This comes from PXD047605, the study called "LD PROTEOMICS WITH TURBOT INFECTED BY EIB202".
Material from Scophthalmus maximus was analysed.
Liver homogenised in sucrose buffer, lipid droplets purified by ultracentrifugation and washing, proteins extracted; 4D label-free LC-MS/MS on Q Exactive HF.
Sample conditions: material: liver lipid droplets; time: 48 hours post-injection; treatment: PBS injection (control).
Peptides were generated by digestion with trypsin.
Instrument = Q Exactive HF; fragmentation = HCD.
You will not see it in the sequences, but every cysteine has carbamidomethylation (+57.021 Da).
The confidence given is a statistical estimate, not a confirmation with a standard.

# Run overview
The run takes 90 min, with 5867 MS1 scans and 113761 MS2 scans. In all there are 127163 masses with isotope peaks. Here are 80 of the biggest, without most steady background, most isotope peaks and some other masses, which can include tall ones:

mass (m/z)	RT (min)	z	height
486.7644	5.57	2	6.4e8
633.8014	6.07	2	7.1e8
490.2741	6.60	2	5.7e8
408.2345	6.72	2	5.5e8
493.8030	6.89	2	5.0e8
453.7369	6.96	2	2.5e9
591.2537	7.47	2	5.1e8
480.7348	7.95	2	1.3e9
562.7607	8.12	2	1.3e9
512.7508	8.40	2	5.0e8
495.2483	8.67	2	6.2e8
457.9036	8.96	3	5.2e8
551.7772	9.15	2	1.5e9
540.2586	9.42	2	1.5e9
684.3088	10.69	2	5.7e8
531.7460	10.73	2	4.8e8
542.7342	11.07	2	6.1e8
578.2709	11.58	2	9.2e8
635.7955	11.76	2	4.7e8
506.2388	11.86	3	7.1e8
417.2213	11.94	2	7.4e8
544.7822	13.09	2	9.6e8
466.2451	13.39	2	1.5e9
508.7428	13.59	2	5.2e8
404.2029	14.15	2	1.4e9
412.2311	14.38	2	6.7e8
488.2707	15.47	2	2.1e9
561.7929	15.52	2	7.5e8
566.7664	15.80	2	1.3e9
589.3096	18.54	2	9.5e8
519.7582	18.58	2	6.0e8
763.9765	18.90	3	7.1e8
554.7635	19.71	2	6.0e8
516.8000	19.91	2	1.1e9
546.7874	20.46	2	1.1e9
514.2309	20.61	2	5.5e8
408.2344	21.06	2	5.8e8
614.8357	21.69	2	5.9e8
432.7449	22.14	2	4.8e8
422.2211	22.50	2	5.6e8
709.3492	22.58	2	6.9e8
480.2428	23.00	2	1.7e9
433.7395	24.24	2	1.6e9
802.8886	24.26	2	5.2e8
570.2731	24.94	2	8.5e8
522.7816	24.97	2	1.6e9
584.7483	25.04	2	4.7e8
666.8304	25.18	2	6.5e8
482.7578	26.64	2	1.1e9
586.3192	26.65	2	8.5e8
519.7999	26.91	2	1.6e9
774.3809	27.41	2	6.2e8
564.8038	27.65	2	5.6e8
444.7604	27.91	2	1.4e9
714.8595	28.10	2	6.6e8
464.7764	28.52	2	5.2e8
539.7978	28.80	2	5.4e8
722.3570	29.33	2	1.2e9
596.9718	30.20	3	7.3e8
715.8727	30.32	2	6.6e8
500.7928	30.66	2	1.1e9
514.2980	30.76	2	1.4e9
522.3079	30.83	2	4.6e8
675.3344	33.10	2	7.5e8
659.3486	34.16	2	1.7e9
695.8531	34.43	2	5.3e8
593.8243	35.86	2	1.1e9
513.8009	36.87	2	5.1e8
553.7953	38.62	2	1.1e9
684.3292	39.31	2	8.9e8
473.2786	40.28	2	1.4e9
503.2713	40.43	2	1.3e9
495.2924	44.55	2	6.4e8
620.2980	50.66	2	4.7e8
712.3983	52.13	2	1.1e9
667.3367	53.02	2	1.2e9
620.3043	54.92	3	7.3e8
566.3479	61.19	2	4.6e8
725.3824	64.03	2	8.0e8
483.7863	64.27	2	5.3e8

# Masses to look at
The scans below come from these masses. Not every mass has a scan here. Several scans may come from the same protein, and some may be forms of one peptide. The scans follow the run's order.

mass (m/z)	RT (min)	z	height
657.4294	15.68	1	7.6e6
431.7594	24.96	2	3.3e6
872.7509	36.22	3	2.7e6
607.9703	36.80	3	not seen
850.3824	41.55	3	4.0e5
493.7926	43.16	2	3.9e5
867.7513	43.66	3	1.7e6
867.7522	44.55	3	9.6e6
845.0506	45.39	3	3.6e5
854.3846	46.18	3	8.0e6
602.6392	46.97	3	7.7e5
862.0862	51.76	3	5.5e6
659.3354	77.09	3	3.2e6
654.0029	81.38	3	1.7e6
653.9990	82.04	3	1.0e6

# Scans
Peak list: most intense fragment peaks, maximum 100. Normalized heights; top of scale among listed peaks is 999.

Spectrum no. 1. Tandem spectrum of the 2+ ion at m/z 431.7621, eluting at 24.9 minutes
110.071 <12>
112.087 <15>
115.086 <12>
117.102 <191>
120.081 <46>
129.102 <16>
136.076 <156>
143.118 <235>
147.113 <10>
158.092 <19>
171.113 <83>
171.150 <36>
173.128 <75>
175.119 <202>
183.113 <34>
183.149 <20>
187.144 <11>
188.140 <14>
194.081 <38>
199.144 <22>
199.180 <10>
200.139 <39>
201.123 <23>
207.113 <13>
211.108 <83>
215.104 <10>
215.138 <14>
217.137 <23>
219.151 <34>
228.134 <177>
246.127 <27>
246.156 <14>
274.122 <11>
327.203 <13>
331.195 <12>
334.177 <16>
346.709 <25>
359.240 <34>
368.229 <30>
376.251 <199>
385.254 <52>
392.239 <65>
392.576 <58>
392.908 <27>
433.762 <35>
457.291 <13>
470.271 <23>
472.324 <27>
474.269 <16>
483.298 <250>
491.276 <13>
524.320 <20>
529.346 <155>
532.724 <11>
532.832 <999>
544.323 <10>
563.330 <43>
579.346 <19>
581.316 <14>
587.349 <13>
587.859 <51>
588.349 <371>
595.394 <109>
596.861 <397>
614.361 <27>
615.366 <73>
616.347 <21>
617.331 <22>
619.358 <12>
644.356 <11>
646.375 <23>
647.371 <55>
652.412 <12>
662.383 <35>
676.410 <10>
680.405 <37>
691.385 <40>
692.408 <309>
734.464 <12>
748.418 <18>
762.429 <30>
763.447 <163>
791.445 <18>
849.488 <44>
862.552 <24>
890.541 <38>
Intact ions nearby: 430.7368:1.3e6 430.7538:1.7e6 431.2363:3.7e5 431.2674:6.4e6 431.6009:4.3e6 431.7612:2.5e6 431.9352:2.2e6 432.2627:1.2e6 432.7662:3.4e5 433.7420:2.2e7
Explained peaks:
175.119 → y1 +R
246.156 → y2 +A
359.240 → y3 +I
472.324 → y4 +L
529.346 → y5 +G
692.408 → y6 +Y
346.709 → y6^2
763.447 → y7 +A
171.113 → b2 +VA
334.177 → b3 +Y
158.092 → y1-17
143.118 → a2
112.087 → Imm-R-17
136.076 → Imm-Y
Match: VAYGLIAR (99%)

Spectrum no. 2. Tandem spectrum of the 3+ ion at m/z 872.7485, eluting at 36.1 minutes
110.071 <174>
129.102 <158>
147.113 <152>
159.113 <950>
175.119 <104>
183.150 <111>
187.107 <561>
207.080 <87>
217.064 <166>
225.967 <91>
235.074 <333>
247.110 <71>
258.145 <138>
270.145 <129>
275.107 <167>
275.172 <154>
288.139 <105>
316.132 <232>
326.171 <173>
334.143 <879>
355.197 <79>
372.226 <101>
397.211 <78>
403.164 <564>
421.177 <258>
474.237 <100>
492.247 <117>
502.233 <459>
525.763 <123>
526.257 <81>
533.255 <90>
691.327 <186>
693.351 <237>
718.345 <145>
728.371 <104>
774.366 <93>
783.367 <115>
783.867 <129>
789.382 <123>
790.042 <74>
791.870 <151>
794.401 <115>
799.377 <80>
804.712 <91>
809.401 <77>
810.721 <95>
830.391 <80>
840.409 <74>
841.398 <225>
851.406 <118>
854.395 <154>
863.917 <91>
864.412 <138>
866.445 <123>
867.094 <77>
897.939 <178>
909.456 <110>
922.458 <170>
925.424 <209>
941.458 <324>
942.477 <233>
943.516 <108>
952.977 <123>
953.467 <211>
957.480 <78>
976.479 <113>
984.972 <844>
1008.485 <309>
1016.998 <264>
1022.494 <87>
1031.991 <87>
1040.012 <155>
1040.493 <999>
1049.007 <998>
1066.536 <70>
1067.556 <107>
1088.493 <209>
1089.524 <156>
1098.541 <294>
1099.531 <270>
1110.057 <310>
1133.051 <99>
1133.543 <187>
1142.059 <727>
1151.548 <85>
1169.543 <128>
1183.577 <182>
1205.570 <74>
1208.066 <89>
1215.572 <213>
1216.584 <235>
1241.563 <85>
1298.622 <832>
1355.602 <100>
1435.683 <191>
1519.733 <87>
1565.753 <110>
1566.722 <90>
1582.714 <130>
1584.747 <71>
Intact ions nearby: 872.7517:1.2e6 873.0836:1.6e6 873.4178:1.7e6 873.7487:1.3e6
Explained peaks:
147.113 → y1 +K
275.172 → y2 +Q
533.255 → y4 +EE
691.327 → y6 +GT
854.395 → y7 +Y
925.424 → y8 +A
1088.493 → y9 +Y
1298.622 → y11 +PI
1435.683 → y12 +H
718.345 → y12^2
1582.714 → y13 +M[+15.9949]
791.870 → y13^2
841.398 → y14^2 +V
897.939 → y15^2 +L
941.458 → y16^2 +S
984.972 → y17^2 +S
1049.007 → y18^2 +Q
1098.541 → y19^2 +V
1142.059 → y20^2 +S
1215.572 → y21^2 +M[+15.9949]
187.107 → b2 +SV
334.143 → b3 +M[+15.9949]
421.177 → b4 +S
129.102 → y1-18
258.145 → y2-17
809.401 → y14-64^2
909.456 → y16-64^2
952.977 → y17-64^2
1016.998 → y18-64^2
1040.493 → y18-17^2
1066.536 → y19-64^2
1089.524 → y19-18^2
1110.057 → y20-64^2
1133.051 → y20-18^2
1133.543 → y20-17^2
1183.577 → y21-64^2
270.145 → b3-64
316.132 → b3-18
403.164 → b4-18
502.233 → b5-18
159.113 → a2
207.080 → internal M[+15.9949]S-28
217.064 → internal M[+15.9949]S-18
235.074 → internal M[+15.9949]S
247.110 → internal VM[+15.9949]
110.071 → Imm-H
Match: SVM[+15.9949]SVQSSLVM[+15.9949]HPIYAYGTEEQK (99%)

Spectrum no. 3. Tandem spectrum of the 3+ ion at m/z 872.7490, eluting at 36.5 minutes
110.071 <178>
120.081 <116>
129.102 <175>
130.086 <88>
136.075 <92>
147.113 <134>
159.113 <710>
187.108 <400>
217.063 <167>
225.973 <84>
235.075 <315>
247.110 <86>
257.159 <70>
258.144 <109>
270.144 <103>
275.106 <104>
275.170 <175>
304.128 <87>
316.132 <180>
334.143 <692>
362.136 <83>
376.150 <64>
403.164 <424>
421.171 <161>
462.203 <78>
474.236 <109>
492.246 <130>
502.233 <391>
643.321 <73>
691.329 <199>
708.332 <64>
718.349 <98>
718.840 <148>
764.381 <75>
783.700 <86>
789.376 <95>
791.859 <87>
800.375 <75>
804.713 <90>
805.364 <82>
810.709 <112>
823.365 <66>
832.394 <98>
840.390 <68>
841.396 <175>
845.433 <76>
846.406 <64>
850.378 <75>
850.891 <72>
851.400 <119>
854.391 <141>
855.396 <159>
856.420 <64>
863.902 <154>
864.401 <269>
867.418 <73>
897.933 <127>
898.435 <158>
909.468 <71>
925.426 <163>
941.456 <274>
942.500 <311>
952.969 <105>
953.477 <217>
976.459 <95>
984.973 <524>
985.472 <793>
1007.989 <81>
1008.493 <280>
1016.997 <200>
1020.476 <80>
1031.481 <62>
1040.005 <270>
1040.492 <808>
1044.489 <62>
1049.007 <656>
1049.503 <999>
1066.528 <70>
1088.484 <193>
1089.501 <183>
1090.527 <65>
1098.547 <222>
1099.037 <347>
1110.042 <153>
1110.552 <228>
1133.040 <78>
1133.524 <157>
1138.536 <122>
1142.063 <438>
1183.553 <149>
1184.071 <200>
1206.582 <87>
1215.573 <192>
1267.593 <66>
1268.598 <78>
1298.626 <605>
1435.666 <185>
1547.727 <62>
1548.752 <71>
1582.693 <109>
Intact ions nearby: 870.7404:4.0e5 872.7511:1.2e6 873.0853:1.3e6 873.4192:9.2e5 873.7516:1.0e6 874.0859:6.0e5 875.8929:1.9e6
Same precursor as scan 2 and at about the same time. Recurring here: scan 2's y14^2, y15^2, y16^2, y17^2, y18^2, y19^2, y20^2 and y21^2.
Explained peaks:
147.113 → y1 +K
275.170 → y2 +Q
691.329 → y6
854.391 → y7 +Y
925.426 → y8 +A
1088.484 → y9 +Y
1298.626 → y11 +PI
1435.666 → y12 +H
718.349 → y12^2
1582.693 → y13 +M[+15.9949]
791.859 → y13^2
841.396 → y14^2 +V
897.933 → y15^2 +L
941.456 → y16^2 +S
984.973 → y17^2 +S
1049.007 → y18^2 +Q
1098.547 → y19^2 +V
1142.063 → y20^2 +S
1215.573 → y21^2 +M[+15.9949]
810.709 → y21^3
187.108 → b2 +SV
334.143 → b3 +M[+15.9949]
421.171 → b4 +S
708.332 → b13^2
846.406 → b15^2 +IY
129.102 → y1-18
130.086 → y1-17
257.159 → y2-18
258.144 → y2-17
1183.553 → y10-18
832.394 → y14-18^2
952.969 → y17-64^2
976.459 → y17-17^2
1016.997 → y18-64^2
1040.005 → y18-18^2
1040.492 → y18-17^2
1133.040 → y20-18^2
1133.524 → y20-17^2
1206.582 → y21-18^2
270.144 → b3-64
316.132 → b3-18
403.164 → b4-18
502.233 → b5-18
159.113 → a2
217.063 → internal M[+15.9949]S-18
235.075 → internal M[+15.9949]S
247.110 → internal VM[+15.9949]
462.203 → internal M[+15.9949]SVQ
110.071 → Imm-H
136.075 → Imm-Y
898.435 → y15^2 isotope
953.477 → y17-64^2 isotope
985.472 → y17^2 isotope
1049.503 → y18^2 isotope
Match: SVM[+15.9949]SVQSSLVM[+15.9949]HPIYAYGTEEQK (99%)

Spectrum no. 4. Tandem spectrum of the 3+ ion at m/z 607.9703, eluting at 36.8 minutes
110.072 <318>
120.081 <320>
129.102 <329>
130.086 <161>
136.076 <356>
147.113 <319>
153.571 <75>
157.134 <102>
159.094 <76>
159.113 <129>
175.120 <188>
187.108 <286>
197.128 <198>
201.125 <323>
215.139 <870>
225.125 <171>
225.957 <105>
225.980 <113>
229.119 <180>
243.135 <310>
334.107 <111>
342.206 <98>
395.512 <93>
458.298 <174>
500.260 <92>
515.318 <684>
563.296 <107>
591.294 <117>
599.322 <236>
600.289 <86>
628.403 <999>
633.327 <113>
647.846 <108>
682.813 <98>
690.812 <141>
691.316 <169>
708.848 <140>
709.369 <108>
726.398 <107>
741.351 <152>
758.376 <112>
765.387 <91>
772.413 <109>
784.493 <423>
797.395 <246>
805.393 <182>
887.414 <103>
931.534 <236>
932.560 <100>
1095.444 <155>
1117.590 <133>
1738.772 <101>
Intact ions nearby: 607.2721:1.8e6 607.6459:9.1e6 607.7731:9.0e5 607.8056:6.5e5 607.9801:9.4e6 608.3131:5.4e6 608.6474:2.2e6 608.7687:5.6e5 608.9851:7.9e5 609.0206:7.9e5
Explained peaks:
147.113 → y1 +K
458.298 → y4 +PTI
515.318 → y5 +G
628.403 → y6 +L
784.493 → y8 +GV
931.534 → y9 +M[+15.9949]
1117.590 → y11 +GE
243.135 → b2 +EI
342.206 → b3 +V
1095.444 → b10
129.102 → y1-18
130.086 → y1-17
225.125 → b2-18
215.139 → a2
159.113 → internal VS-28
187.108 → internal VS
334.107 → internal EM[+15.9949]G
Match: EIVSEM[+15.9949]GEM[+15.9949]GVLGPTIK (99%)

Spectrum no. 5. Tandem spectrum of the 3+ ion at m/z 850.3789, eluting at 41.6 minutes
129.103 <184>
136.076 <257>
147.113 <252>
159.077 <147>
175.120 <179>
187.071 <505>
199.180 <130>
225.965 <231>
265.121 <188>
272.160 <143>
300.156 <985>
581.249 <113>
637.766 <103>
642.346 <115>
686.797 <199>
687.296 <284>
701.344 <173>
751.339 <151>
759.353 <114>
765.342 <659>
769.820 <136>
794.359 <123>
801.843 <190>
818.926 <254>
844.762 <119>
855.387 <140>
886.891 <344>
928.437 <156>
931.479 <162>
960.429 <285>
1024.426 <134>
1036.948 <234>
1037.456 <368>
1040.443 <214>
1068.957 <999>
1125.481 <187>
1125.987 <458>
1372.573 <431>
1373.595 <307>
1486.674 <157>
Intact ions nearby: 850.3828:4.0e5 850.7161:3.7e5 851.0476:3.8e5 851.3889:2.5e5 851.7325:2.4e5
Explained peaks:
147.113 → y1 +K
581.249 → y5
765.342 → y7 +PS
1024.426 → y10 +GSD
1372.573 → y13 +PNH
686.797 → y13^2
801.843 → y15^2 +TE
886.891 → y17^2 +GL
960.429 → y18^2 +F
1040.443 → y19^2 +C
1068.957 → y20^2 +G
1125.481 → y21^2 +L
187.071 → b2 +GE
300.156 → b3 +I
129.103 → y1-18
701.344 → y7-64
1036.948 → y20-64^2
759.353 → b7-18
159.077 → a2
272.160 → a3
687.296 → y13^2 isotope
1037.456 → y20-64^2 isotope
1125.987 → y21^2 isotope
Match: GEILGCFGLTEPNHGSDPSGM[+15.9949]ETK (99%)

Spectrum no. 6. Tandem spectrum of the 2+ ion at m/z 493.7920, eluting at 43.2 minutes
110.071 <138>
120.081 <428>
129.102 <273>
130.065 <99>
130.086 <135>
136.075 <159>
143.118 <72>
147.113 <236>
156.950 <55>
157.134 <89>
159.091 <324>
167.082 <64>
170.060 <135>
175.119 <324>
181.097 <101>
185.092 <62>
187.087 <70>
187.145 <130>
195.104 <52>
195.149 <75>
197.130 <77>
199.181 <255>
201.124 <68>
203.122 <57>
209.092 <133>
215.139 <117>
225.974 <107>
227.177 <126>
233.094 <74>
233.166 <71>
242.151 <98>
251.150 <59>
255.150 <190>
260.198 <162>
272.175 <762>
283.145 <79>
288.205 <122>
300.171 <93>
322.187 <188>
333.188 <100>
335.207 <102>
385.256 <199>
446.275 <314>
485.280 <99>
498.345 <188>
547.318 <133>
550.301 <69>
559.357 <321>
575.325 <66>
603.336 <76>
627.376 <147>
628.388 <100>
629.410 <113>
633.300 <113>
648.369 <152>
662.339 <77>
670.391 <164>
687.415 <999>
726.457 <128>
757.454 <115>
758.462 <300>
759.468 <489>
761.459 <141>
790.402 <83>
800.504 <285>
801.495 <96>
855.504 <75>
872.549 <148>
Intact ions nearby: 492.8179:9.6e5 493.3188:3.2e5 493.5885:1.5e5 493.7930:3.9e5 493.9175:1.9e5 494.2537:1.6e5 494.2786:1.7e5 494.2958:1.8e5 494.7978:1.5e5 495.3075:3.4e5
Explained peaks:
175.119 → y1 +R
333.188 → y3 +SA
446.275 → y4 +I
559.357 → y5 +L
687.415 → y6 +Q
800.504 → y7 +L
300.171 → b2 +WL
670.391 → y6-17
335.207 → y6-18^2
272.175 → a2
485.280 → parent-17^2
159.091 → Imm-W
Match: WLQLISAR (98%)

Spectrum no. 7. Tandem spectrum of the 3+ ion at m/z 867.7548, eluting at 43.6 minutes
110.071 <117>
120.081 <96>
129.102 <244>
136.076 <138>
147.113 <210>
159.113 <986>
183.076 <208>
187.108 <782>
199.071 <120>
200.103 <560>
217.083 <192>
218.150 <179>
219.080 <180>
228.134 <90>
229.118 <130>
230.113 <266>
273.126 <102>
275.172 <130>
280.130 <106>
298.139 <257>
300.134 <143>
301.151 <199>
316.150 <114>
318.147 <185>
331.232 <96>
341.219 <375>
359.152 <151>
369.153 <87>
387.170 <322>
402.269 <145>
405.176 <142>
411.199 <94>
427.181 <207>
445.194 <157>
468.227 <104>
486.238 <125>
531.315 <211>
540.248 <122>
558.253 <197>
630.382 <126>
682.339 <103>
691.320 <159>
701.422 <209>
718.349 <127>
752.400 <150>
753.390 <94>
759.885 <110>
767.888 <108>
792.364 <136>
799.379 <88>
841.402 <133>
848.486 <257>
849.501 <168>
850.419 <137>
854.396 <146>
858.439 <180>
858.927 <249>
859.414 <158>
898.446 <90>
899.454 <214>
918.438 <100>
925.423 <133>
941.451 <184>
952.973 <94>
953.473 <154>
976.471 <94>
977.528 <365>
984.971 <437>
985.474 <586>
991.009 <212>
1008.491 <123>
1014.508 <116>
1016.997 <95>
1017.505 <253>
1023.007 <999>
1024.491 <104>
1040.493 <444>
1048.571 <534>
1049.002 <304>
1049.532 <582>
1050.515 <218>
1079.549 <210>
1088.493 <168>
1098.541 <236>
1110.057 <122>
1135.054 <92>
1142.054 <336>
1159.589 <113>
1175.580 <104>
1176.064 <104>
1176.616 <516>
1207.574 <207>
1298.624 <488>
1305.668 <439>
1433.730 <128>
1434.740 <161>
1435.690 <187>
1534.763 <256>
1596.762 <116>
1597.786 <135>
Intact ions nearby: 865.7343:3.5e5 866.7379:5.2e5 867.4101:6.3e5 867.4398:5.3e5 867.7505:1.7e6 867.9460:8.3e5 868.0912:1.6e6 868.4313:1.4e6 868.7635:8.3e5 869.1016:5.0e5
Explained peaks:
147.113 → y1 +K
275.172 → y2 +Q
691.320 → y6
854.396 → y7 +Y
925.423 → y8 +A
1088.493 → y9 +Y
1298.624 → y11 +PI
1435.690 → y12 +H
718.349 → y12^2
841.402 → y14^2 +VM[+15.9949]
941.451 → y16^2 +SL
984.971 → y17^2 +S
1049.002 → y18^2 +Q
1098.541 → y19^2 +V
1142.054 → y20^2 +S
1207.574 → y21^2 +M
187.108 → b2 +SV
318.147 → b3 +M
405.176 → b4 +S
129.102 → y1-18
952.973 → y17-64^2
976.471 → y17-17^2
1016.997 → y18-64^2
1040.493 → y18-17^2
1110.057 → y20-64^2
1175.580 → y21-64^2
300.134 → b3-18
387.170 → b4-18
486.238 → b5-18
159.113 → a2
110.071 → Imm-H
136.076 → Imm-Y
953.473 → y17-64^2 isotope
985.474 → y17^2 isotope
1017.505 → y18-64^2 isotope
Match: SVMSVQSSLVM[+15.9949]HPIYAYGTEEQK with an M+1 precursor (99%)

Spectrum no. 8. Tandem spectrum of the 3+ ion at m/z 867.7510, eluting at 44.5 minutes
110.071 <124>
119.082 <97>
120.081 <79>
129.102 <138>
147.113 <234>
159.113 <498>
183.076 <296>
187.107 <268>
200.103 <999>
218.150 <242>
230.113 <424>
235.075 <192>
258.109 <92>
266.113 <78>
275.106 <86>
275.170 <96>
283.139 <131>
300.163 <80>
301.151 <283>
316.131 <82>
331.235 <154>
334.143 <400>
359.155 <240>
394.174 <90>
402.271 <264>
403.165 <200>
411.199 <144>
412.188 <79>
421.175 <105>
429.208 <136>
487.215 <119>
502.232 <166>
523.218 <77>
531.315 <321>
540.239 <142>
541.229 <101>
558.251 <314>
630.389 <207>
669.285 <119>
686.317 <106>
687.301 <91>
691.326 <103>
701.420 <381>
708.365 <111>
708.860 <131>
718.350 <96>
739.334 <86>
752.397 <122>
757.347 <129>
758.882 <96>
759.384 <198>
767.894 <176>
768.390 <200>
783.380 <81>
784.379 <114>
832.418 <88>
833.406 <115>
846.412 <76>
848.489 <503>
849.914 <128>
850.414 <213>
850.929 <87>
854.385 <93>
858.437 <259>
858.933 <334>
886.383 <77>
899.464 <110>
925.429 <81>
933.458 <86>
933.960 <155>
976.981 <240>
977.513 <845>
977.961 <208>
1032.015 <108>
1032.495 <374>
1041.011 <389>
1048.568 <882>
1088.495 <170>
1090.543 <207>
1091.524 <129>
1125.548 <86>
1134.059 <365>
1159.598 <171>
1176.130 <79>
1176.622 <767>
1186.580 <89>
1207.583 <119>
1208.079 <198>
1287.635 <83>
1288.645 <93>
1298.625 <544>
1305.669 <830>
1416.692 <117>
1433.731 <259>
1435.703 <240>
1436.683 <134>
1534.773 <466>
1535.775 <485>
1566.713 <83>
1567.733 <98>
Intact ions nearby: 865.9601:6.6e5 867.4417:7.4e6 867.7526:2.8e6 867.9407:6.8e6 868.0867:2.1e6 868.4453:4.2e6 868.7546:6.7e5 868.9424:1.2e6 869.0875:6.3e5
Explained peaks:
147.113 → y1 +K
275.170 → y2 +Q
691.326 → y6
854.385 → y7 +Y
925.429 → y8 +A
1088.495 → y9 +Y
1298.625 → y11 +PI
1435.703 → y12 +H
718.350 → y12^2
1566.713 → y13 +M
833.406 → y14^2 +V
933.458 → y16^2 +SL
976.981 → y17^2 +S
1041.011 → y18^2 +Q
1090.543 → y19^2 +V
1134.059 → y20^2 +S
1207.583 → y21^2 +M[+15.9949]
187.107 → b2 +SV
334.143 → b3 +M[+15.9949]
421.175 → b4 +S
129.102 → y1-18
1032.015 → y18-18^2
1032.495 → y18-17^2
1125.548 → y20-17^2
316.131 → b3-18
403.165 → b4-18
502.232 → b5-18
159.113 → a2
110.071 → Imm-H
933.960 → y16^2 isotope
1208.079 → y21^2 isotope
Match: SVM[+15.9949]SVQSSLVMHPIYAYGTEEQK with an M+1 precursor (99%)

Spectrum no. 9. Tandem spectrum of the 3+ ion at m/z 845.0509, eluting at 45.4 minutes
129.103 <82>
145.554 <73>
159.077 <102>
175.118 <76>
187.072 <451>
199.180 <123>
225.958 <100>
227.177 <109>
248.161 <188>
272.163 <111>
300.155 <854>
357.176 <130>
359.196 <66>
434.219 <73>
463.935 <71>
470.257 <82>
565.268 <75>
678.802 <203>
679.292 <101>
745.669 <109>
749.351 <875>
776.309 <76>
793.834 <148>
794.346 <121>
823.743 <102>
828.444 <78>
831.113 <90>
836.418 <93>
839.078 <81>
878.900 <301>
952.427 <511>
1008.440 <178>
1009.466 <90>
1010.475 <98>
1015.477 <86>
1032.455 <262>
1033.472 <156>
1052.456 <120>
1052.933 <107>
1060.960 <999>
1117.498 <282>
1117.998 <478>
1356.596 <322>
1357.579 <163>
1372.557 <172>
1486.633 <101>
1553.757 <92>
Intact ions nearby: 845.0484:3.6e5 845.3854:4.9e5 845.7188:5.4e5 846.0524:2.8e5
Against scan 5, the neutral mass is about 15.98 Da lighter. Shared peaks include that scan's b2 and b3. Shifted by that mass, divided by the ion's charge: scan 5's y5 to 565.268, y7 to 749.351, y10 to 1008.440, y13 to 1356.596, y13^2 to 678.802.
Explained peaks:
248.161 → y2 +TK
565.268 → y5 +GME
749.351 → y7 +PS
1008.440 → y10 +GSD
1356.596 → y13 +PNH
678.802 → y13^2
793.834 → y15^2 +TE
878.900 → y17^2 +GL
952.427 → y18^2 +F
1032.455 → y19^2 +C
1060.960 → y20^2 +G
1117.498 → y21^2 +L
187.072 → b2 +GE
300.155 → b3 +I
470.257 → b5 +LG
129.103 → y1-18
359.196 → y3-18
1052.456 → y20-17^2
159.077 → a2
272.163 → a3
199.180 → internal IL-28
227.177 → internal IL
1117.998 → y21^2 isotope
Match: GEILGCFGLTEPNHGSDPSGMETK (99%)

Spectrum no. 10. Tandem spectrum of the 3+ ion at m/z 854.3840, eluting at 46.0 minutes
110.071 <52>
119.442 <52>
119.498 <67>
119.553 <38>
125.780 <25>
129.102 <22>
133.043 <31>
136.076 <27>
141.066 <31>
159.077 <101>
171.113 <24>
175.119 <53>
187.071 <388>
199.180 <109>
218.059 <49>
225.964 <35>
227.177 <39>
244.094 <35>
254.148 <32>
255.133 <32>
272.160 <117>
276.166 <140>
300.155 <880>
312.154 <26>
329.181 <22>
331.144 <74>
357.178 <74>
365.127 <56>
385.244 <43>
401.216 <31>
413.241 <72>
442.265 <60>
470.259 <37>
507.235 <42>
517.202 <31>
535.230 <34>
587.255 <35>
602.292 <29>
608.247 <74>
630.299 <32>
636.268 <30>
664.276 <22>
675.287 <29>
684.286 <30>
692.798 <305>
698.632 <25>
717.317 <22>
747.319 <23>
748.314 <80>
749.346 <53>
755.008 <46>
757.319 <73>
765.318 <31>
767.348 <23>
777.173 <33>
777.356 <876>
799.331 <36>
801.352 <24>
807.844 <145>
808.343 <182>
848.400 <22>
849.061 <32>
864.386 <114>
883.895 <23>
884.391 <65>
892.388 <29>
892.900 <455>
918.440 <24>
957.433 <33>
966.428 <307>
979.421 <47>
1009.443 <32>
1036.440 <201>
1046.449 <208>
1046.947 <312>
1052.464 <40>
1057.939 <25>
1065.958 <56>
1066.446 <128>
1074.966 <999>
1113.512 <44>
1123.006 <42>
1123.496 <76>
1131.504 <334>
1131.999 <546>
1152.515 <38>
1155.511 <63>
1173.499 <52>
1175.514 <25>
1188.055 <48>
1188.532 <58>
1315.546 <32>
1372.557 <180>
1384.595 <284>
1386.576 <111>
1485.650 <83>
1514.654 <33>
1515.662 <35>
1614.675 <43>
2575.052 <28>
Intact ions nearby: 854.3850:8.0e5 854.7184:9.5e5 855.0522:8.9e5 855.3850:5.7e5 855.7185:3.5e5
Explained peaks:
175.119 → y1 +R
276.166 → y2 +T
892.388 → y8
979.421 → y9 +S
1036.440 → y10 +G
1173.499 → y11 +H
587.255 → y11^2
1384.595 → y13 +PN
692.798 → y13^2
757.319 → y14^2 +E
1614.675 → y15 +T
807.844 → y15^2
864.386 → y16^2 +L
966.428 → y18^2 +FG
1046.449 → y19^2 +C
1074.966 → y20^2 +G
1131.504 → y21^2 +L
1188.055 → y22^2 +I
187.071 → b2 +GE
300.155 → b3 +I
413.241 → b4 +L
470.259 → b5 +G
630.299 → b6 +C
777.356 → b7 +F
892.900 → b17^2
684.286 → y13-17^2
748.314 → y14-18^2
799.331 → y15-17^2
957.433 → y18-18^2
1065.958 → y20-18^2
1066.446 → y20-17^2
1123.006 → y21-17^2
883.895 → b17-18^2
884.391 → b17-17^2
159.077 → a2
272.160 → a3
385.244 → a4
442.265 → a5
171.113 → internal LG
199.180 → internal IL-28
218.059 → internal GC
227.177 → internal IL
331.144 → internal LGC
365.127 → internal GCF
608.247 → internal PNHGSD
110.071 → Imm-H
133.043 → Imm-C(cam)
808.343 → y15^2 isotope
1046.947 → y19^2 isotope
1131.999 → y21^2 isotope
Match: GEILGCFGLTEPNHGSDPSGMETR (99%)

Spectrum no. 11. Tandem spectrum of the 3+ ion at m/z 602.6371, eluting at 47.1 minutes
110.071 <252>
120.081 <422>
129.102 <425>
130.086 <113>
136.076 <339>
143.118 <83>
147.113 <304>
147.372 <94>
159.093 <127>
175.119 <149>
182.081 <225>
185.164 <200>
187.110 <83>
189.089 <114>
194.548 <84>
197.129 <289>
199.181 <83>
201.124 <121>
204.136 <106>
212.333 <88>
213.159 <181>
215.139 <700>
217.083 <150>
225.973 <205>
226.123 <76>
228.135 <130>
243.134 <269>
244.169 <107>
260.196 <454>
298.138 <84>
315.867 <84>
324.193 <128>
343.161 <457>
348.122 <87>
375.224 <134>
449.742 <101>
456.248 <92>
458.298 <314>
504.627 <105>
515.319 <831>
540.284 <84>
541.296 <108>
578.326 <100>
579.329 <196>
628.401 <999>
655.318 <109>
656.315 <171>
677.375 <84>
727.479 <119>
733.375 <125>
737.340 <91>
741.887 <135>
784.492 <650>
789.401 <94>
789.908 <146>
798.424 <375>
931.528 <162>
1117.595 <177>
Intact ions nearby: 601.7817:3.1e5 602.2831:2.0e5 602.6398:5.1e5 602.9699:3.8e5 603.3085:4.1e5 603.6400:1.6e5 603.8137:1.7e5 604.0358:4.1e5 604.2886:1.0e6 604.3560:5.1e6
Compared with scan 4, this peptide measures about 16.00 Da lighter. Recurring here: that scan's b2, y1, y4, y5, y6, y8, y9 and y11.
Explained peaks:
147.113 → y1 +K
260.196 → y2 +I
458.298 → y4 +PT
515.319 → y5 +G
628.401 → y6 +L
727.479 → y7 +V
784.492 → y8 +G
931.528 → y9 +M[+15.9949]
1117.595 → y11 +GE
243.134 → b2 +EI
129.102 → y1-18
130.086 → y1-17
324.193 → b3-18
215.139 → a2
185.164 → internal IV-28
187.110 → internal VS
189.089 → internal SE-28
213.159 → internal IV
217.083 → internal SE
348.122 → internal SEM
Match: EIVSEMGEM[+15.9949]GVLGPTIK (98%)

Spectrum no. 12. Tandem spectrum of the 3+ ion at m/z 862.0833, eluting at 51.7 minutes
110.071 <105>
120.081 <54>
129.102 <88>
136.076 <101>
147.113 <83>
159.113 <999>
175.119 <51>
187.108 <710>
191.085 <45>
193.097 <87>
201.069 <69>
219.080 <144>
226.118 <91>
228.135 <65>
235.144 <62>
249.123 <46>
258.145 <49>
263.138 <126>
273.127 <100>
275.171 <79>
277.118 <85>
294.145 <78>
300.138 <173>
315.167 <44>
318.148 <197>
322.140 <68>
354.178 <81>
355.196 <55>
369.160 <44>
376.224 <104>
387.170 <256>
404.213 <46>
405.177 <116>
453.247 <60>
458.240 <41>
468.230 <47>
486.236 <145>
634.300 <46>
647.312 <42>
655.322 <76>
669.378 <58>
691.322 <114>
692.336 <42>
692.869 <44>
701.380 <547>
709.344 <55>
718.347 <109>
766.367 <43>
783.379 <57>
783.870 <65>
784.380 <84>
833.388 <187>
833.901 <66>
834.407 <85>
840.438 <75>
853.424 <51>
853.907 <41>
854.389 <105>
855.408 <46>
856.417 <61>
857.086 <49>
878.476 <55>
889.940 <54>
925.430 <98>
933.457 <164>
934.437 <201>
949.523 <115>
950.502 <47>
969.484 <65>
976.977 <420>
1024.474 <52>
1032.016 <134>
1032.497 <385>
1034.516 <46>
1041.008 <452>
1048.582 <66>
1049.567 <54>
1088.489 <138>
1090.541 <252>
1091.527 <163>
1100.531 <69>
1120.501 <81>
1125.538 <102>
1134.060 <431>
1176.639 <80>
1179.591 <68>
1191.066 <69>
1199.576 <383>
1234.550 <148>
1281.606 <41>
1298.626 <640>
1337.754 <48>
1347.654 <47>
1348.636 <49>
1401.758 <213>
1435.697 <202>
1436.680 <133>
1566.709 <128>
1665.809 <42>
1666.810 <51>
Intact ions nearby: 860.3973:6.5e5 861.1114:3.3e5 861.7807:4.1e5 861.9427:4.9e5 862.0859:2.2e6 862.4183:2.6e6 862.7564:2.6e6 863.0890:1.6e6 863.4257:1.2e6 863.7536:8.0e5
Against scan 2, this peptide measures about 32.00 Da lighter. Shared peaks include scan 2's y2, y6, y7, y8, y9, y11, y12 and y12^2. Shifted by that mass, divided by the ion's charge: that scan's y21^2 to 1199.576.
Explained peaks:
147.113 → y1 +K
275.171 → y2 +Q
404.213 → y3 +E
634.300 → y5 +TE
691.322 → y6 +G
854.389 → y7 +Y
925.430 → y8 +A
1088.489 → y9 +Y
1298.626 → y11 +PI
1435.697 → y12 +H
718.347 → y12^2
1566.709 → y13 +M
783.870 → y13^2
1665.809 → y14 +V
833.388 → y14^2
889.940 → y15^2 +L
933.457 → y16^2 +S
976.977 → y17^2 +S
1041.008 → y18^2 +Q
1090.541 → y19^2 +V
1134.060 → y20^2 +S
1199.576 → y21^2 +M
187.108 → b2 +SV
318.148 → b3 +M
405.177 → b4 +S
692.336 → b13^2
129.102 → y1-18
258.145 → y2-17
1281.606 → y11-17
709.344 → y12-18^2
1032.016 → y18-18^2
1032.497 → y18-17^2
1125.538 → y20-17^2
1191.066 → y21-17^2
300.138 → b3-18
387.170 → b4-18
486.236 → b5-18
159.113 → a2
856.417 → parent-17^3
191.085 → internal MS-28
201.069 → internal MS-18
219.080 → internal MS
228.135 → internal VQ
315.167 → internal SVQ
322.140 → internal YGT
110.071 → Imm-H
136.076 → Imm-Y
1666.810 → y14 isotope
Match: SVMSVQSSLVMHPIYAYGTEEQK (99%)

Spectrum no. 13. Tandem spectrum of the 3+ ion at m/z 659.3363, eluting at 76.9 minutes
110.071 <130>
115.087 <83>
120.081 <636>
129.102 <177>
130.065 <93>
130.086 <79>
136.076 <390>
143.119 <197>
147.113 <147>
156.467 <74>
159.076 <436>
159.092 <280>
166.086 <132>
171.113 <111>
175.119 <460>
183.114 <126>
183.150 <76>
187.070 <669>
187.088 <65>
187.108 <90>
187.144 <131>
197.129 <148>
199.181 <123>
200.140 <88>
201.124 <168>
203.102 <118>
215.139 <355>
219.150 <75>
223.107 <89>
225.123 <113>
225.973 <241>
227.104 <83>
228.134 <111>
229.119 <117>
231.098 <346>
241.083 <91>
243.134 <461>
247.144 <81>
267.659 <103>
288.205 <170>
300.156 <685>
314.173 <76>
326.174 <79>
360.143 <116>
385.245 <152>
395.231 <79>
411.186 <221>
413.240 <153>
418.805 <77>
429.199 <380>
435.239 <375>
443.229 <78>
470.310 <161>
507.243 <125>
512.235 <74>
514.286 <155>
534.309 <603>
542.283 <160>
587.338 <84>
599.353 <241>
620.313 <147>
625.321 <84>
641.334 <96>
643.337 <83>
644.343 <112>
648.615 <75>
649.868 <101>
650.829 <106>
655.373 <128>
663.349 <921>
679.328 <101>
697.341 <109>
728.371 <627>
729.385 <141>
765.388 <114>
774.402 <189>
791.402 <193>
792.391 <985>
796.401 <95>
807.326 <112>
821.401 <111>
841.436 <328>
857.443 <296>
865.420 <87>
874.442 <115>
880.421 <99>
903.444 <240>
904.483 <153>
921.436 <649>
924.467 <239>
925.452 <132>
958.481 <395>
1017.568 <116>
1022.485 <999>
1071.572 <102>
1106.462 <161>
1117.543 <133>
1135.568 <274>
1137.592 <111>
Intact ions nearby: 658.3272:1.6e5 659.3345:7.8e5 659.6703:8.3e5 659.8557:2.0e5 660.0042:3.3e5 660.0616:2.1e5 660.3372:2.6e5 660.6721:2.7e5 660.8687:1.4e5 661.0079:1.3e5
Explained peaks:
175.119 → y1 +R
288.205 → y2 +I
435.239 → y3 +M[+15.9949]
534.309 → y4 +V
267.659 → y4^2
663.349 → y5 +E
792.391 → y6 +E
921.436 → y7 +E
1022.485 → y8 +T
1135.568 → y9 +L
774.402 → y13^2
187.070 → b2 +DA
300.156 → b3 +L
429.199 → b4 +E
542.283 → b5 +L
841.436 → b8 +EGL
470.310 → y4-64
599.353 → y5-64
857.443 → y7-64
958.481 → y8-64
1071.572 → y9-64
644.343 → y11-18^2
411.186 → b4-18
159.076 → a2
514.286 → a5
143.119 → internal GL-28
171.113 → internal GL
187.144 → internal LT-28
197.129 → internal LT-18
201.124 → internal EV-28
203.102 → internal TE-28
215.139 → internal LT
225.123 → internal LE-18
229.119 → internal EV
231.098 → internal TE
243.134 → internal LE
314.173 → internal ALE
360.143 → internal TEE
385.245 → internal GLLT
413.240 → internal LEGL
Match: DALELEGLLTEEEVM[+15.9949]IR (99%)

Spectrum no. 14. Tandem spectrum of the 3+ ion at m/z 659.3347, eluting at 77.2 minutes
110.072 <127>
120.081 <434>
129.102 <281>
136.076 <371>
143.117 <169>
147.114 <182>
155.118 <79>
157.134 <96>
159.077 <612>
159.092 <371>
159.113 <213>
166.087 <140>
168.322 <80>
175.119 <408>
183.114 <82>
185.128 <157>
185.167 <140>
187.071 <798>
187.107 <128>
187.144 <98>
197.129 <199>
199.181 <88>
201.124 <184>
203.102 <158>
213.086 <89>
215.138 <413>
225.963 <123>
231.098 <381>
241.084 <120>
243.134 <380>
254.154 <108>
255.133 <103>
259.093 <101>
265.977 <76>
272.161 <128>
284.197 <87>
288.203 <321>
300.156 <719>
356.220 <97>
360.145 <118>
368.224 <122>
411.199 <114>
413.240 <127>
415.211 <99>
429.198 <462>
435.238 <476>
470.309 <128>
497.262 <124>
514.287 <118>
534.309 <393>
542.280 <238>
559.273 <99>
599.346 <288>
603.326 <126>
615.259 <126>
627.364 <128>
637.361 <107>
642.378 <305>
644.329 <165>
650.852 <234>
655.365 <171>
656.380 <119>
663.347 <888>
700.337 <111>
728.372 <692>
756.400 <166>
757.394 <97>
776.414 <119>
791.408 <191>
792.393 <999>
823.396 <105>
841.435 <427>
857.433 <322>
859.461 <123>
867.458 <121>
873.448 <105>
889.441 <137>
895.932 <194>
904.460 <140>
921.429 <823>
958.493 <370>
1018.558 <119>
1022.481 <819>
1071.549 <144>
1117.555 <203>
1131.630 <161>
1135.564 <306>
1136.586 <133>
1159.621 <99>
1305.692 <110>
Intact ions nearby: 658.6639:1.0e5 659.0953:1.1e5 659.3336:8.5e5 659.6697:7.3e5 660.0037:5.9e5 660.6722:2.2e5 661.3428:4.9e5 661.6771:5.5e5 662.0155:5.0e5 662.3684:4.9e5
The same precursor as scan 13 and at about the same time. Recurring here: that scan's y2, y3, y4, y5, y6, y7, y8 and y9.
Explained peaks:
175.119 → y1 +R
288.203 → y2 +I
435.238 → y3 +M[+15.9949]
534.309 → y4 +V
663.347 → y5 +E
792.393 → y6 +E
921.429 → y7 +E
1022.481 → y8 +T
1135.564 → y9 +L
187.071 → b2 +DA
300.156 → b3 +L
429.198 → b4 +E
542.280 → b5 +L
841.435 → b8 +EGL
470.309 → y4-64
857.433 → y7-64
1117.555 → y9-18
559.273 → y9-18^2
644.329 → y11-18^2
159.077 → a2
272.161 → a3
514.287 → a5
157.134 → internal AL-28
185.128 → internal AL
187.144 → internal LT-28
197.129 → internal LT-18
203.102 → internal TE-28
213.086 → internal TE-18
215.138 → internal LT
231.098 → internal TE
241.084 → internal EE-18
243.134 → internal LE
259.093 → internal EE
284.197 → internal GLL
356.220 → internal LEL
413.240 → internal LEGL
Match: DALELEGLLTEEEVM[+15.9949]IR (99%)

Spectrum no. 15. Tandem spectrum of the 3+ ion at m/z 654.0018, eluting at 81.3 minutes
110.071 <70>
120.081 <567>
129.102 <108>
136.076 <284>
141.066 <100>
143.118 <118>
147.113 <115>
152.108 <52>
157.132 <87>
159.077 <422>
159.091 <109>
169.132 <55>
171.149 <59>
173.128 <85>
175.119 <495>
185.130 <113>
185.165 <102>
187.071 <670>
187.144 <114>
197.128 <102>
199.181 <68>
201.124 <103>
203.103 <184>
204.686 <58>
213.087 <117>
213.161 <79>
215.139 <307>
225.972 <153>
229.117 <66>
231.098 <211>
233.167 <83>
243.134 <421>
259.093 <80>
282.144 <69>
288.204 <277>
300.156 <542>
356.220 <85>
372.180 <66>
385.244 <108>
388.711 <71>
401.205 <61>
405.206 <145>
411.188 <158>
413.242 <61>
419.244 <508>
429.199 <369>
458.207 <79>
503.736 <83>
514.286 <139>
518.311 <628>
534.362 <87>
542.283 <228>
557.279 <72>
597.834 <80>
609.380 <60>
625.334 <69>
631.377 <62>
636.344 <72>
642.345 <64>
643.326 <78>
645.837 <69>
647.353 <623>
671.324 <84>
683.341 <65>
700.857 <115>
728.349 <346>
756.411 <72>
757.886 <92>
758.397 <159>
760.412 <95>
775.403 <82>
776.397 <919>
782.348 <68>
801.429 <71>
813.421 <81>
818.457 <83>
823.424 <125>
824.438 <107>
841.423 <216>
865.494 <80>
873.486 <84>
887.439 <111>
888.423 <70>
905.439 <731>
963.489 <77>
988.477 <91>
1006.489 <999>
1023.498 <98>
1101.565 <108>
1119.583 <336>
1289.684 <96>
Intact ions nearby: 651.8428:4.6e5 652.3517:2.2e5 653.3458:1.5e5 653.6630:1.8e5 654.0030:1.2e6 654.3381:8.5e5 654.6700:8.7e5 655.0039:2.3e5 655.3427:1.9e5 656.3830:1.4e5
Relative to scan 14, this peptide measures about 16.00 Da lighter. Recurring here: scan 14's b2, b3, b4, b5, b8, y1 and y2. Moved by the same mass: scan 14's y3 to 419.244, y4 to 518.311, y5 to 647.353, y6 to 776.397, y7 to 905.439.
Explained peaks:
175.119 → y1 +R
288.204 → y2 +I
419.244 → y3 +M
518.311 → y4 +V
647.353 → y5 +E
776.397 → y6 +E
905.439 → y7 +E
1006.489 → y8 +T
1119.583 → y9 +L
1289.684 → y11 +GL
187.071 → b2 +DA
300.156 → b3 +L
429.199 → b4 +E
542.283 → b5 +L
671.324 → b6 +E
728.349 → b7 +G
841.423 → b8 +L
887.439 → y7-18
888.423 → y7-17
988.477 → y8-18
1101.565 → y9-18
636.344 → y11-18^2
700.857 → y12-18^2
757.886 → y13-17^2
282.144 → b3-18
411.188 → b4-18
823.424 → b8-18
159.077 → a2
401.205 → a4
514.286 → a5
643.326 → a6
157.132 → internal AL-28
185.130 → internal AL
187.144 → internal LT-28
197.128 → internal LT-18
201.124 → internal EV-28
203.103 → internal TE-28
213.087 → internal TE-18
215.139 → internal LT
229.117 → internal EV
231.098 → internal TE
243.134 → internal LE
259.093 → internal EE
356.220 → internal LEL
372.180 → internal ELE
385.244 → internal GLLT
413.242 → internal LEGL
Match: DALELEGLLTEEEVMIR (99%)

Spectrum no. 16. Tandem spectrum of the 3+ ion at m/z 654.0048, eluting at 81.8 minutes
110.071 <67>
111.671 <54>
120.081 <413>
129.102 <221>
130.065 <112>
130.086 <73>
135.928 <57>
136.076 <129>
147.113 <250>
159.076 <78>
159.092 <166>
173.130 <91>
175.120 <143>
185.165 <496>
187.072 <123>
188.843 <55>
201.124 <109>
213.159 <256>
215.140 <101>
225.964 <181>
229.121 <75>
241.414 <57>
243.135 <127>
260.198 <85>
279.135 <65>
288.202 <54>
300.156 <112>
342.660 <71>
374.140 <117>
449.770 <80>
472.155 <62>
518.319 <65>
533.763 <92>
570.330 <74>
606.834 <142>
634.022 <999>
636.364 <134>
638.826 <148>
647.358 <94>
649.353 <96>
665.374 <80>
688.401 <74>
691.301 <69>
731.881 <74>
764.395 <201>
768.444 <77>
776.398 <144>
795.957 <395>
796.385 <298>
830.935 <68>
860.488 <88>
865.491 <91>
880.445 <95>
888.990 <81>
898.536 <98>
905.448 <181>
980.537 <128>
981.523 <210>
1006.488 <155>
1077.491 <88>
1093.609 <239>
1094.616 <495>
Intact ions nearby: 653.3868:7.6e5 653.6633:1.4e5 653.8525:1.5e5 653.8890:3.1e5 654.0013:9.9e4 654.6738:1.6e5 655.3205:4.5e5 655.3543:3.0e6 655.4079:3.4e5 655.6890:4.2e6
The same precursor as scan 15 and at about the same time. Shared peaks include that scan's b3, y1, y2, y4, y5, y6, y7 and y8.
Explained peaks:
175.120 → y1 +R
288.202 → y2 +I
518.319 → y4 +VM
647.358 → y5 +E
776.398 → y6 +E
905.448 → y7 +E
1006.488 → y8 +T
830.935 → y14^2
187.072 → b2 +DA
300.156 → b3 +L
159.076 → a2
Match: DALELEGLLTEEEVMIR (90%)

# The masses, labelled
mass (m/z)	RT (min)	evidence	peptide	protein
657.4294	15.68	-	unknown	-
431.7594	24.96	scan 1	VAYGLIAR	gcdhb
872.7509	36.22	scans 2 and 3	SVM[+15.9949]SVQSSLVM[+15.9949]HPIYAYGTEEQK	gcdhb
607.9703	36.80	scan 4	EIVSEM[+15.9949]GEM[+15.9949]GVLGPTIK	gcdhb
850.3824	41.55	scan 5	GEILGCFGLTEPNHGSDPSGM[+15.9949]ETK	a variant or close relative of gcdhb
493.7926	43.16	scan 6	WLQLISAR	gcdhb
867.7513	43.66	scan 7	SVMSVQSSLVM[+15.9949]HPIYAYGTEEQK with an M+1 precursor	gcdhb
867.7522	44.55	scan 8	SVM[+15.9949]SVQSSLVMHPIYAYGTEEQK with an M+1 precursor	gcdhb
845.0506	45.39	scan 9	GEILGCFGLTEPNHGSDPSGMETK	a variant or close relative of gcdhb
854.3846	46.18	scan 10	GEILGCFGLTEPNHGSDPSGMETR	gcdhb
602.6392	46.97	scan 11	EIVSEMGEM[+15.9949]GVLGPTIK	gcdhb
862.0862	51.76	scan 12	SVMSVQSSLVMHPIYAYGTEEQK	gcdhb
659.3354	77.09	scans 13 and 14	DALELEGLLTEEEVM[+15.9949]IR	gcdhb
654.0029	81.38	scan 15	DALELEGLLTEEEVMIR	gcdhb
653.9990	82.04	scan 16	DALELEGLLTEEEVMIR	gcdhb

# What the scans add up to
- Scans 1, 2, 3, 4, 5, 6, 7, 8, 9, 10, 11, 12, 13, 14, 15 and 16: 7 peptides of Glutaryl-CoA dehydrogenase, mitochondrial (gcdhb, A0A8D3BZB0) or of its close relatives.